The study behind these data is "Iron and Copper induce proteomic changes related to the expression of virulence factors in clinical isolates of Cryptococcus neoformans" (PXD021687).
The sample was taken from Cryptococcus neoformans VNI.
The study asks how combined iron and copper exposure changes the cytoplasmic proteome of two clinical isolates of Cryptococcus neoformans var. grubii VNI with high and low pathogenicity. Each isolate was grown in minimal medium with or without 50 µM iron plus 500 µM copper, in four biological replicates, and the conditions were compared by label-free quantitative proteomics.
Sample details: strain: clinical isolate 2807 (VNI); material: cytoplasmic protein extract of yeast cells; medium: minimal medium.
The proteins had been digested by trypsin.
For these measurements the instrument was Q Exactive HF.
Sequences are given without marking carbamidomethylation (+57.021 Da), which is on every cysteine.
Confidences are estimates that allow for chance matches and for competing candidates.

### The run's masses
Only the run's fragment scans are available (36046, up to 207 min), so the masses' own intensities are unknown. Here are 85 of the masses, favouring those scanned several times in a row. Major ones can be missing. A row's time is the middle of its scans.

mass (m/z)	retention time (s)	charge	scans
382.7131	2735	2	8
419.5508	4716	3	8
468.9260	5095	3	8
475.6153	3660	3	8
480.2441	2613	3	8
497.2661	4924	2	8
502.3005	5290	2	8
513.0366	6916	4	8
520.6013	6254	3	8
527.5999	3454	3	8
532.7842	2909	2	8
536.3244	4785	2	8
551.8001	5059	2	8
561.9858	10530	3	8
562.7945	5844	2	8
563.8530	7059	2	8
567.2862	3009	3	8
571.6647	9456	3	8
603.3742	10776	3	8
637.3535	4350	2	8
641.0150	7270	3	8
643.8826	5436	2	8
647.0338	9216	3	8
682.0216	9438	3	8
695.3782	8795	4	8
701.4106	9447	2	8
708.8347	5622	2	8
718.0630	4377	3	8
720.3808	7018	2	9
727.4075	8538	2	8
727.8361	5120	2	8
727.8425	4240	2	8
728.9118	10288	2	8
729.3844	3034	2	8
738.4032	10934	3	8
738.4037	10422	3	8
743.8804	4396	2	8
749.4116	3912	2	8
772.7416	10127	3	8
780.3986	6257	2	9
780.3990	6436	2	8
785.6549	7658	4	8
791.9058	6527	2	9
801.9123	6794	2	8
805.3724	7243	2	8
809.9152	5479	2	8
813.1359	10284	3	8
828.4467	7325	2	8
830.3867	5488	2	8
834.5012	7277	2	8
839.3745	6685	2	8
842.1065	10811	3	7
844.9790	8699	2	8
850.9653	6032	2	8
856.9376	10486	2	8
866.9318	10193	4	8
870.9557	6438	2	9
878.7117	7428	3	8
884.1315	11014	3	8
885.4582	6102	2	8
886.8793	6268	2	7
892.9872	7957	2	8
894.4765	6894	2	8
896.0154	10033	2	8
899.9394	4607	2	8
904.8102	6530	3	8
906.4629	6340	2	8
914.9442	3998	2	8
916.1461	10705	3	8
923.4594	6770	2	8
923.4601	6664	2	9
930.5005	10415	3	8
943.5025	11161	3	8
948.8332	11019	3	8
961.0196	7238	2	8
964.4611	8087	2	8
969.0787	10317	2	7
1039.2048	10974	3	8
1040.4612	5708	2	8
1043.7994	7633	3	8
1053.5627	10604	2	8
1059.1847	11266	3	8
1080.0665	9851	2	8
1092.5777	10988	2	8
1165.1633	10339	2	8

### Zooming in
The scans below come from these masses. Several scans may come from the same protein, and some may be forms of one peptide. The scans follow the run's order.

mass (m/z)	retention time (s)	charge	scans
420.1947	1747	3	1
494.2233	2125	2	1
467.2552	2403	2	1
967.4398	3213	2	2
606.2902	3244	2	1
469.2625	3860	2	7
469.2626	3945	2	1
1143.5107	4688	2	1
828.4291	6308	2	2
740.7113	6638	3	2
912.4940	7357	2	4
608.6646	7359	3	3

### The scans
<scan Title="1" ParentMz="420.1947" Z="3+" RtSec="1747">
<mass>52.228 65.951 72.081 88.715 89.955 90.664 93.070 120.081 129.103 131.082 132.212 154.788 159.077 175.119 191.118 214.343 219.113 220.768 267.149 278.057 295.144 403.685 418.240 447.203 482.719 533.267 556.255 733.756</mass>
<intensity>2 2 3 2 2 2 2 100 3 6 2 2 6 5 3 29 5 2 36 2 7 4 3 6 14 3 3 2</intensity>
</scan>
Assigned peaks: 175.119: y1, 418.240: y3, 533.267: y4, 403.685: y7++, 447.203: y8++, 482.719: y9++, 556.255: y10++, 295.144: b2, 267.149: a2, 131.082: internal-AS-CO, 159.077: internal-AS, 191.118: internal-FA-CO, 219.113: internal-FA, 120.081: immonium F
Rank 1: FFASSDADKDR - 0.99

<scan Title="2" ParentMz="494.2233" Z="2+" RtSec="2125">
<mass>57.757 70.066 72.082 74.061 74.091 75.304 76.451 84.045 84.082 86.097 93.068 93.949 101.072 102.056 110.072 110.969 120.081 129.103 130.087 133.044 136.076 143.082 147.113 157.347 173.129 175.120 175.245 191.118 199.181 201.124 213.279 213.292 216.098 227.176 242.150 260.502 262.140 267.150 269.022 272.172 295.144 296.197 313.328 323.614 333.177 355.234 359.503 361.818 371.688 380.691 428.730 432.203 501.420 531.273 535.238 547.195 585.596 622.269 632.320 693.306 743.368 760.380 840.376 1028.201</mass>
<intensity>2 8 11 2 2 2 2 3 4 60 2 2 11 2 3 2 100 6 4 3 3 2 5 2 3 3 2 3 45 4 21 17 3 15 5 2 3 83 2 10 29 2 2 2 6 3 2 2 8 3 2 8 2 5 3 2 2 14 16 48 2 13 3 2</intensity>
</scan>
Compared with scan 1, this peptide measures about 271.13 Da lighter. Shared peaks include scan 1's b2. Moved by the same mass: that scan's y3 to 147.113 (y1 here), y4 to 262.140 (y2 here).
Assigned peaks: 147.113: y1, 262.140: y2, 333.177: y3, 535.238: y5, 622.269: y6, 693.306: y7, 840.376: y8, 295.144: b2, 129.103: y1-H2O, 130.087: y1-NH3, 267.150: a2, 84.082: immonium K-NH3, 120.081: immonium F
Rank 1: FFASSDADK - 0.99

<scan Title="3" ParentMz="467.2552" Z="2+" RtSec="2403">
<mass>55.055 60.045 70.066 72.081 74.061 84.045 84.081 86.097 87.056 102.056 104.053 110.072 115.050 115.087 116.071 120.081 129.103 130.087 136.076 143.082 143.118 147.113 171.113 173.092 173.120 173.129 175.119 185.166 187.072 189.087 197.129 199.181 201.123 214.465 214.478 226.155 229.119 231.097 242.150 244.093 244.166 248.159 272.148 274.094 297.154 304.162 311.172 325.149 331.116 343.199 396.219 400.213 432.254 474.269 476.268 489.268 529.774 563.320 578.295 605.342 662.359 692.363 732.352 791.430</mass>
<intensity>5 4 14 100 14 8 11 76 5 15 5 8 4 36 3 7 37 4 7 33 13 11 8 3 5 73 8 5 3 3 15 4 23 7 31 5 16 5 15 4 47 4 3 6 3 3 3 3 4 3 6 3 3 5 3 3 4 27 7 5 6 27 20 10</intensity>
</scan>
Assigned peaks: 147.113: y1, 244.166: y2, 563.320: y5, 692.363: y6, 791.430: y7, 396.219: y7++, 143.082: b2, 242.150: b3, 129.103: y1-H2O, 130.087: y1-NH3, 226.155: y2-H2O, 489.268: y4-NH3, 115.087: a2, 70.066: immonium P, 72.081: immonium V, 84.045: immonium E-H2O, 84.081: immonium K-NH3, 102.056: immonium E, 136.076: immonium Y
Rank 1: AAVEGYVPK - 0.99

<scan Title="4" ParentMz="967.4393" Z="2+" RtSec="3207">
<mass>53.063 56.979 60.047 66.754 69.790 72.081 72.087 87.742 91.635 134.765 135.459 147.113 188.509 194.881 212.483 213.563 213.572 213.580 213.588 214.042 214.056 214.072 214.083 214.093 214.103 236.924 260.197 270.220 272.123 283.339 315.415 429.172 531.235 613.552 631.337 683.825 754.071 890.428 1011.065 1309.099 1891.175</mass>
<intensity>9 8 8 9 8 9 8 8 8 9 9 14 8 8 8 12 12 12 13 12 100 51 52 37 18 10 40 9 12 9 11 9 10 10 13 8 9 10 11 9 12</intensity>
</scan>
Assigned peaks: 147.113: y1, 260.197: y2, 631.337: y5, 890.428: y7, 272.123: b3, 72.081: immonium V
Rank 1: DGVSEGQYAHCVNQELK - 0.90

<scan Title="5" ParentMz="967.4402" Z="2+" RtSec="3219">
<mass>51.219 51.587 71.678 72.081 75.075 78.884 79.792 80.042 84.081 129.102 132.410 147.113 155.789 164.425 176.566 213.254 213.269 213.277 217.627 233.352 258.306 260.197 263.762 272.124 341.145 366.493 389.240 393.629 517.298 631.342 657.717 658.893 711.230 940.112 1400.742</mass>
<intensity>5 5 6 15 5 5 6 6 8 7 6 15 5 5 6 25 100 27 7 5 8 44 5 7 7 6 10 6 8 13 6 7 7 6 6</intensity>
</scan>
Same precursor as scan 4 and at about the same time. Recurring here: scan 4's b3, y1, y2 and y5.
Assigned peaks: 147.113: y1, 260.197: y2, 389.240: y3, 517.298: y4, 631.342: y5, 272.124: b3, 129.102: y1-H2O, 341.145: b4-H2O, 72.081: immonium V, 84.081: immonium K-NH3
Rank 1: DGVSEGQYAHCVNQELK - 0.90

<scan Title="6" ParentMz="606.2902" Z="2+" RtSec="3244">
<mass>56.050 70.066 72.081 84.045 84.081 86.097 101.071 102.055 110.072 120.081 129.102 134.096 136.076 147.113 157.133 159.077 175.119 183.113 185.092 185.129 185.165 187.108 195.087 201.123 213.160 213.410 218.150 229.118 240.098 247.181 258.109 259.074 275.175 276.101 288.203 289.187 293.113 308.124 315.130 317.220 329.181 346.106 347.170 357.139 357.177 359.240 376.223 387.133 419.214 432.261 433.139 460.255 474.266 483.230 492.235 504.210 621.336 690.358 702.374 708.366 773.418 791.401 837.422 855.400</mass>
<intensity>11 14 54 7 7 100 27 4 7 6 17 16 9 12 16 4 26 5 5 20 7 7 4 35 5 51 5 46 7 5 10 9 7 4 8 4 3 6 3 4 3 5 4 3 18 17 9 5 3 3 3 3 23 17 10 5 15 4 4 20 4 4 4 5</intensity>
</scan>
Assigned peaks: 175.119: y1, 288.203: y2, 359.240: y3, 474.266: y4, 621.336: y5, 708.366: y6, 855.400: y7, 492.235: y8++, 229.118: b2, 357.177: b3, 504.210: b4, 690.358: y6-H2O, 791.401: y7-CH4SO, 483.230: y8-H2O++, 201.123: a2, 329.181: a3, 157.133: internal-AL-CO, 185.129: internal-AL, 240.098: internal-EQ-H2O, 258.109: internal-EQ, 276.101: internal-QM[Oxidation], 72.081: immonium V, 84.045: immonium E-H2O, 86.097: immonium L/I, 101.071: immonium Q, 102.055: immonium E, 120.081: immonium F
Rank 1: VEQM[Oxidation]SFDALR - 0.99

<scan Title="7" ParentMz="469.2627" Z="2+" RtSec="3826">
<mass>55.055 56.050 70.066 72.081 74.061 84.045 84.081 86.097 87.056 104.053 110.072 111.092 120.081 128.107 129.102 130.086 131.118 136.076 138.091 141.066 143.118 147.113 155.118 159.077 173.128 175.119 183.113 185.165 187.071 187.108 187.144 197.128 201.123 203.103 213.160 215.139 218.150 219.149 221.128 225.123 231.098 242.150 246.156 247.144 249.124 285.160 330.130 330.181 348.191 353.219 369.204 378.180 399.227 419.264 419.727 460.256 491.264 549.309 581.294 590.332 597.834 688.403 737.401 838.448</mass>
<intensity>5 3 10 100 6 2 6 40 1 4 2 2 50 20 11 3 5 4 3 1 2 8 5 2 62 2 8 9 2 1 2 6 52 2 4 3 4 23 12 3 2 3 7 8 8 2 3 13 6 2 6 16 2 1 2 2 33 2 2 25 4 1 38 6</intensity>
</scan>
Assigned peaks: 147.113: y1, 218.150: y2, 378.180: y3, 491.264: y4, 590.332: y5, 737.401: y6, 369.204: y6++, 838.448: y7, 419.727: y7++, 201.123: b2, 348.191: b3, 129.102: y1-H2O, 130.086: y1-NH3, 183.113: b2-H2O, 330.181: b3-H2O, 173.128: a2, 460.256: parent-H2O++, 185.165: internal-VI-CO, 213.160: internal-VI, 219.149: internal-FV-CO, 221.128: internal-TF-CO, 247.144: internal-FV, 249.124: internal-TF, 72.081: immonium V, 74.061: immonium T, 84.081: immonium K-NH3, 86.097: immonium L/I, 120.081: immonium F
Rank 1: VTFVICAK - 0.99

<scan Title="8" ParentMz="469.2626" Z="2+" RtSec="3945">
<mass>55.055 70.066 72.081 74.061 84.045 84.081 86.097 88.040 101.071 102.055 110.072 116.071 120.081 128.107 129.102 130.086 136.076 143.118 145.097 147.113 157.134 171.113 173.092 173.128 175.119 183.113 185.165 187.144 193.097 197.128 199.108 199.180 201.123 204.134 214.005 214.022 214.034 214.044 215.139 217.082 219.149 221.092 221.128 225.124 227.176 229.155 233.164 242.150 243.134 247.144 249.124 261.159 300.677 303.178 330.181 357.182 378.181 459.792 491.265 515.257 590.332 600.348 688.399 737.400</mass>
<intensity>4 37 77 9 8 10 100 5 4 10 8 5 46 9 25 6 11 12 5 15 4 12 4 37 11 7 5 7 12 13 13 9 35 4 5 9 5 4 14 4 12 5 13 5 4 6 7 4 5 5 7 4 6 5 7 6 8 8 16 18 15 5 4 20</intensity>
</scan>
The same precursor as scan 7, but 2 min later. Shared peaks include scan 7's b2, y1, y3, y4, y5 and y6.
Assigned peaks: 147.113: y1, 378.181: y3, 491.265: y4, 590.332: y5, 737.400: y6, 201.123: b2, 129.102: y1-H2O, 130.086: y1-NH3, 183.113: b2-H2O, 330.181: b3-H2O, 173.128: a2, 219.149: internal-FV-CO, 221.128: internal-TF-CO, 247.144: internal-FV, 249.124: internal-TF, 72.081: immonium V, 74.061: immonium T, 84.081: immonium K-NH3, 86.097: immonium L/I, 120.081: immonium F
Rank 1: VTFVICAK - 0.99

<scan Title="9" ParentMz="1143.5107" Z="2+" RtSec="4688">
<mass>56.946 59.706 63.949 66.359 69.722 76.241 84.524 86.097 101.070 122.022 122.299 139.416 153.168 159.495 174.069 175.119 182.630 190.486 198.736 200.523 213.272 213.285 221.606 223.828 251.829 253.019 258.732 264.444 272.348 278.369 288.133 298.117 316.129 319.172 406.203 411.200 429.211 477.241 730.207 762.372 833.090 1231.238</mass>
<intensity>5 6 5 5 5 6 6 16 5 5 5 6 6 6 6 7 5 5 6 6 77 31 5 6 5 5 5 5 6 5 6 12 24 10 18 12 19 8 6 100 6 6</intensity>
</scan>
Assigned peaks: 175.119: y1, 319.172: y3, 406.203: y4, 477.241: y5, 762.372: y8, 316.129: b2, 429.211: b3, 298.117: b2-H2O, 411.200: b3-H2O, 288.133: a2, 86.097: immonium L/I
Rank 1: EWIYNDDSETATVPSTASGSR - 0.90

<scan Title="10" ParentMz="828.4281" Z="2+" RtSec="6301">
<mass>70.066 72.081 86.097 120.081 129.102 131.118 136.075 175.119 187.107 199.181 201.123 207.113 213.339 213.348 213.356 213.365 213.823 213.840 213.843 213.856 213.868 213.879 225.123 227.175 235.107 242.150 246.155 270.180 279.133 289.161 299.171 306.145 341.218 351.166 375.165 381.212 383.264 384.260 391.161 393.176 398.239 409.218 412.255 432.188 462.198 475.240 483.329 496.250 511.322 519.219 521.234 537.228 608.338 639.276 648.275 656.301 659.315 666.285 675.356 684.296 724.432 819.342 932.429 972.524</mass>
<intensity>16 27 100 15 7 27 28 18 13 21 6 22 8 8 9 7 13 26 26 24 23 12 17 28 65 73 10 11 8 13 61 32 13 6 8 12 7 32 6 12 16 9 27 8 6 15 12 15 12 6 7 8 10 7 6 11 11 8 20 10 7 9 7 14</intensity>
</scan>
Assigned peaks: 175.119: y1, 246.155: y2, 409.218: y3, 496.250: y4, 659.315: y5, 819.342: y6, 932.429: y7, 242.150: b2, 299.171: b3, 412.255: b4, 511.322: b5, 724.432: b7, 225.123: b2-NH3, 608.338: b6-NH3, 384.260: a4, 483.329: a5, 270.180: internal-GLV, 398.239: internal-QGLV, 72.081: immonium V, 86.097: immonium L/I, 136.075: immonium Y
Rank 1: LQGLVNVLCYSYAR - 0.90

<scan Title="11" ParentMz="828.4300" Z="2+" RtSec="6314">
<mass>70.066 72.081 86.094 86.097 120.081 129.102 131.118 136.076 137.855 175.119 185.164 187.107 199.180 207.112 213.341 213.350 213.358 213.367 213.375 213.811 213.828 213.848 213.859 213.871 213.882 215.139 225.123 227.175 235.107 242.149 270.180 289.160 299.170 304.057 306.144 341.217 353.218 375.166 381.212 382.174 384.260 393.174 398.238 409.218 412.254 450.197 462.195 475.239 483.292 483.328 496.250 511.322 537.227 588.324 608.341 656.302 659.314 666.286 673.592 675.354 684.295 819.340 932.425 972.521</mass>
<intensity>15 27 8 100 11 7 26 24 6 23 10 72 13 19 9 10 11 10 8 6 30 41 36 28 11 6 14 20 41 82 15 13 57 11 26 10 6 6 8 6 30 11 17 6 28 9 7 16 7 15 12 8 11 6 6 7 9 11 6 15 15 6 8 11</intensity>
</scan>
The same precursor as scan 10 and at about the same time. Shared peaks include that scan's b4, b5, y1, y3, y4, y5, y6 and y7.
Assigned peaks: 175.119: y1, 409.218: y3, 496.250: y4, 659.314: y5, 819.340: y6, 932.425: y7, 242.149: b2, 299.170: b3, 412.254: b4, 511.322: b5, 225.123: b2-NH3, 608.341: b6-NH3, 384.260: a4, 483.328: a5, 270.180: internal-GLV, 398.238: internal-QGLV, 72.081: immonium V, 86.097: immonium L/I, 136.076: immonium Y
Rank 1: LQGLVNVLCYSYAR - 0.99

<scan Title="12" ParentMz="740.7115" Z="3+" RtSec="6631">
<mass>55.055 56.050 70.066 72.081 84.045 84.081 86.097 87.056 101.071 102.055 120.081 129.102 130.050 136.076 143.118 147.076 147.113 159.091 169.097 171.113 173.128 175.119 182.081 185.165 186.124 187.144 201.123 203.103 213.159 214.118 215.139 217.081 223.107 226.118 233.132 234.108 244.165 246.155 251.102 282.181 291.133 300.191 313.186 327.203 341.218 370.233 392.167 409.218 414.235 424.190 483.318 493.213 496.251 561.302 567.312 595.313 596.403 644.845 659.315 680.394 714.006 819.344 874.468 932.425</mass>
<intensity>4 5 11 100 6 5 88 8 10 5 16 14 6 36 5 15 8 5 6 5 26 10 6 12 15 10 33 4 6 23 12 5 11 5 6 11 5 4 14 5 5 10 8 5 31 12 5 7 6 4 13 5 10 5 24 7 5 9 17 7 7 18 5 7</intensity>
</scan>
Relative to scan 11, the neutral mass is about 564.27 Da heavier. The peaks in common include scan 11's y1, y3, y4, y5, y6 and y7.
Assigned peaks: 175.119: y1, 246.155: y2, 409.218: y3, 496.251: y4, 659.315: y5, 819.344: y6, 932.425: y7, 251.102: b2, 595.313: b11++, 644.845: b12++, 223.107: a2, 143.118: internal-GL-CO, 171.113: internal-GL, 185.165: internal-LV-CO, 186.124: internal-VN-CO, 213.159: internal-LV, 214.118: internal-VN, 313.186: internal-VNV, 327.203: internal-LVN, 72.081: immonium V, 84.045: immonium Q-NH3, 84.081: immonium K-NH3, 86.097: immonium L/I, 87.056: immonium N, 101.071: immonium Q, 136.076: immonium Y
Rank 1: YSADKLQGLVNVLCYSYAR - 0.99

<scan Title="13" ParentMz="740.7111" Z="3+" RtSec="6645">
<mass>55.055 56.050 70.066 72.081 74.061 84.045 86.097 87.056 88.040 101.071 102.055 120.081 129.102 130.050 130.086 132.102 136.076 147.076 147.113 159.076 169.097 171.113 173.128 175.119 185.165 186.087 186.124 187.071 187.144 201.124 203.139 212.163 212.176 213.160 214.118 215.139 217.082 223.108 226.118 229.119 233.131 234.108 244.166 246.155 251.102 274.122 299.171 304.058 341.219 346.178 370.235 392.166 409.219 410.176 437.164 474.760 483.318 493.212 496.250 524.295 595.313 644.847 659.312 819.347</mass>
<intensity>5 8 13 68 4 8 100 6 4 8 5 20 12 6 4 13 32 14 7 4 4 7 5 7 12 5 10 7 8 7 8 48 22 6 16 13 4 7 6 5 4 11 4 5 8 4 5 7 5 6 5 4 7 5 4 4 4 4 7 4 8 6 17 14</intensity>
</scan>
The same precursor as scan 12 and at about the same time. The peaks in common include that scan's b11++, b12++, y1, y2, y3, y4, y5 and y6.
Assigned peaks: 175.119: y1, 246.155: y2, 409.219: y3, 496.250: y4, 659.312: y5, 819.347: y6, 410.176: y6++, 251.102: b2, 437.164: b4, 595.313: b11++, 644.847: b12++, 223.108: a2, 159.076: internal-SA, 171.113: internal-GL, 185.165: internal-LV-CO, 186.087: internal-QG, 186.124: internal-VN-CO, 187.071: internal-AD, 213.160: internal-LV, 214.118: internal-VN, 274.122: internal-LC, 299.171: internal-LQG, 72.081: immonium V, 84.045: immonium Q-NH3, 86.097: immonium L/I, 87.056: immonium N, 88.040: immonium D, 101.071: immonium Q, 136.076: immonium Y
Rank 1: YSADKLQGLVNVLCYSYAR - 0.99

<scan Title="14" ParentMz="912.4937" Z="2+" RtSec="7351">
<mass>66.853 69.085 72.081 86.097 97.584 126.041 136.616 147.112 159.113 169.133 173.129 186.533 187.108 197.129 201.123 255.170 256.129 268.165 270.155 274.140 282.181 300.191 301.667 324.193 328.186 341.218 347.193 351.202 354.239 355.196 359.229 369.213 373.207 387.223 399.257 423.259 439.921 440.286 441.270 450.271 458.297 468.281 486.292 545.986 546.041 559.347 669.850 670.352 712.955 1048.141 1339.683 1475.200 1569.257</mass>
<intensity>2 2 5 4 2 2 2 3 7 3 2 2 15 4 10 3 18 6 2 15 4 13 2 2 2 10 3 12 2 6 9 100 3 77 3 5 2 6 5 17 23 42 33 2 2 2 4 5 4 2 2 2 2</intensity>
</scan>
Assigned peaks: 147.112: y1, 347.193: y3, 559.347: y5, 669.850: y12++, 187.108: b2, 274.140: b3, 387.223: b4, 486.292: b5, 256.129: b3-H2O, 369.213: b4-H2O, 468.281: b5-H2O, 159.113: a2, 359.229: a4, 458.297: a5, 169.133: internal-VP-CO, 173.129: internal-SL-CO, 197.129: internal-VP, 201.123: internal-SL, 268.165: internal-PVA, 282.181: internal-VSL-H2O, 300.191: internal-VSL, 328.186: internal-DIV, 399.257: internal-VSLV, 72.081: immonium V, 86.097: immonium L/I, 670.352: y12++ isotope
Rank 1: SVSLVPVAYYADIVAEK - 0.90

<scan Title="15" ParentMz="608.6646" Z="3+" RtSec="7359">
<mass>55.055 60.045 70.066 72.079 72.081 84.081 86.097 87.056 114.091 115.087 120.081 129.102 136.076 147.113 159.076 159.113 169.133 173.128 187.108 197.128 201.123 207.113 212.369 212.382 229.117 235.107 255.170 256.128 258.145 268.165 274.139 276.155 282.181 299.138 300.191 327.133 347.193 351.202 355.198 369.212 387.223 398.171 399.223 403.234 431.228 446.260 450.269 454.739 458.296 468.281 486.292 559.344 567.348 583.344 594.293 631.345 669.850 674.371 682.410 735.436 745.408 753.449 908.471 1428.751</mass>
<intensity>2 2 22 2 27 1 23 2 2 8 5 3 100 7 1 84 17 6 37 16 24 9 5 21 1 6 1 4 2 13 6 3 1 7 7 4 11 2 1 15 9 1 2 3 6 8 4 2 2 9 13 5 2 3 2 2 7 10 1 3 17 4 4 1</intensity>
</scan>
Same neutral mass as scan 14, at another charge and at about the same time. Shared peaks include scan 14's b2, b3, b4, b5, y1, y3, y5 and y12++.
Assigned peaks: 147.113: y1, 276.155: y2, 347.193: y3, 446.260: y4, 559.344: y5, 674.371: y6, 745.408: y7, 908.471: y8, 454.739: y8++, 669.850: y12++, 187.108: b2, 274.139: b3, 387.223: b4, 486.292: b5, 583.344: b6, 682.410: b7, 753.449: b8, 129.102: y1-H2O, 258.145: y2-H2O, 256.128: b3-H2O, 369.212: b4-H2O, 468.281: b5-H2O, 735.436: b8-H2O, 60.045: a1, 159.113: a2, 458.296: a5, 169.133: internal-VP-CO, 173.128: internal-SL-CO, 197.128: internal-VP, 201.123: internal-SL, 207.113: internal-AY-CO, 229.117: internal-DI, 235.107: internal-AY, 268.165: internal-PVA, 282.181: internal-VSL-H2O, 299.138: internal-YY-CO, 300.191: internal-VSL, 327.133: internal-YY, 398.171: internal-AYY, 399.223: internal-ADIV, 431.228: internal-PVAY, 594.293: internal-PVAYY, 70.066: immonium P, 72.081: immonium V, 84.081: immonium K-NH3, 86.097: immonium L/I, 136.076: immonium Y
Rank 1: SVSLVPVAYYADIVAEK - 0.99

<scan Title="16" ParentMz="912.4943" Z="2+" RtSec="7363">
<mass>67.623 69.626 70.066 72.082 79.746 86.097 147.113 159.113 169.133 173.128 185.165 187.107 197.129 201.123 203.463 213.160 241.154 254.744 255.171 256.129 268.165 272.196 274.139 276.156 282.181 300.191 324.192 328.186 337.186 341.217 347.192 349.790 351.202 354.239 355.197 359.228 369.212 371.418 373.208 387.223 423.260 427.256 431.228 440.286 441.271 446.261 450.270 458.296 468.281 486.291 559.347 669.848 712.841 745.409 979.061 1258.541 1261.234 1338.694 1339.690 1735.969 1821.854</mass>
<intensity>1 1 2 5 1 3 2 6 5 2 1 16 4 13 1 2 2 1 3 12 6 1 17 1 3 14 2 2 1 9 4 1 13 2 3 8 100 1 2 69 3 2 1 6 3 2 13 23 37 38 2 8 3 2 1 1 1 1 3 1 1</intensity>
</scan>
The same precursor as scan 14 and at about the same time. Recurring here: scan 14's b2, b3, b4, b5, y1, y3, y5 and y12++.
Assigned peaks: 147.113: y1, 276.156: y2, 347.192: y3, 446.261: y4, 559.347: y5, 745.409: y7, 1338.694: y12, 669.848: y12++, 187.107: b2, 274.139: b3, 387.223: b4, 486.291: b5, 256.129: b3-H2O, 369.212: b4-H2O, 468.281: b5-H2O, 159.113: a2, 359.228: a4, 458.296: a5, 169.133: internal-VP-CO, 173.128: internal-SL-CO, 185.165: internal-LV-CO, 197.129: internal-VP, 201.123: internal-SL, 213.160: internal-LV, 268.165: internal-PVA, 282.181: internal-VSL-H2O, 300.191: internal-VSL, 328.186: internal-DIV, 431.228: internal-PVAY, 70.066: immonium P, 72.082: immonium V, 86.097: immonium L/I
Rank 1: SVSLVPVAYYADIVAEK - 0.99

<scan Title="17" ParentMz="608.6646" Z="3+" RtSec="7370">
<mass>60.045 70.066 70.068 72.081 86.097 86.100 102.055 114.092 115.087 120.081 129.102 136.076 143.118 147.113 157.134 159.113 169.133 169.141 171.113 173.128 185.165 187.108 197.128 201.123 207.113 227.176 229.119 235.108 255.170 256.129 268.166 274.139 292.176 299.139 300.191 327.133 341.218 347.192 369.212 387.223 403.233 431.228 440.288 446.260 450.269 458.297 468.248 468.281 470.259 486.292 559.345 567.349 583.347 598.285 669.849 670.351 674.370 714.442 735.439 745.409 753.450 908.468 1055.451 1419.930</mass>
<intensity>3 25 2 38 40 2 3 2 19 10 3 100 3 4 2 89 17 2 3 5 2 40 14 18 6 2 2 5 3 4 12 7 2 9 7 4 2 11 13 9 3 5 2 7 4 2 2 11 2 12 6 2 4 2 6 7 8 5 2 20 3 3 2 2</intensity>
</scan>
Same precursor as scan 15 and at about the same time. Recurring here: that scan's y1, y3, y4, y5, y6, y7, y8 and y12++.
Assigned peaks: 147.113: y1, 347.192: y3, 446.260: y4, 559.345: y5, 674.370: y6, 745.409: y7, 908.468: y8, 669.849: y12++, 187.108: b2, 274.139: b3, 387.223: b4, 486.292: b5, 583.347: b6, 753.450: b8, 129.102: y1-H2O, 256.129: b3-H2O, 369.212: b4-H2O, 468.281: b5-H2O, 735.439: b8-H2O, 60.045: a1, 159.113: a2, 458.297: a5, 143.118: internal-VA-CO, 169.133: internal-VP-CO, 171.113: internal-VA, 173.128: internal-SL-CO, 197.128: internal-VP, 201.123: internal-SL, 207.113: internal-AY-CO, 229.119: internal-DI, 235.108: internal-AY, 268.166: internal-PVA, 299.139: internal-YY-CO, 300.191: internal-VSL, 327.133: internal-YY, 431.228: internal-PVAY, 70.066: immonium P, 72.081: immonium V, 86.097: immonium L/I, 102.055: immonium E, 136.076: immonium Y, 670.351: y12++ isotope
Rank 1: SVSLVPVAYYADIVAEK - 0.99

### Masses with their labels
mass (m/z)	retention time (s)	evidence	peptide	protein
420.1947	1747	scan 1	FFASSDADKDR	Argonaute (J9VW13)
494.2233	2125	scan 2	FFASSDADK	Argonaute (J9VW13)
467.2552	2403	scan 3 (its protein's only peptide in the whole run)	AAVEGYVPK	Pleiotropic drug resistance protein (J9VNR3) (rests on one peptide)
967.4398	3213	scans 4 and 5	DGVSEGQYAHCVNQELK	Argonaute (J9VW13)
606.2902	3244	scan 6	VEQM[Oxidation]SFDALR	Argonaute (J9VW13)
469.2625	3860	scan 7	VTFVICAK	Argonaute (J9VW13)
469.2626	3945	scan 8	VTFVICAK	Argonaute (J9VW13)
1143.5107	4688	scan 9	EWIYNDDSETATVPSTASGSR	Argonaute (J9VW13)
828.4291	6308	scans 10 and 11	LQGLVNVLCYSYAR	Argonaute (J9VW13)
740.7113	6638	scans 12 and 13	YSADKLQGLVNVLCYSYAR	Argonaute (J9VW13)
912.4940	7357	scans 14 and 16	SVSLVPVAYYADIVAEK	Argonaute (J9VW13)
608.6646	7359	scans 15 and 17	SVSLVPVAYYADIVAEK	Argonaute (J9VW13)

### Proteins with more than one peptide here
- Scans 1, 2, 4, 5, 6, 7, 8, 9, 10, 11, 12, 13, 14, 15, 16 and 17: 9 peptides of Argonaute (CNAG_04609, J9VW13). These scans cover residues 735-751, 767-774, 780-790, 838-856, 860-876 and 879-909 of its 927 residues.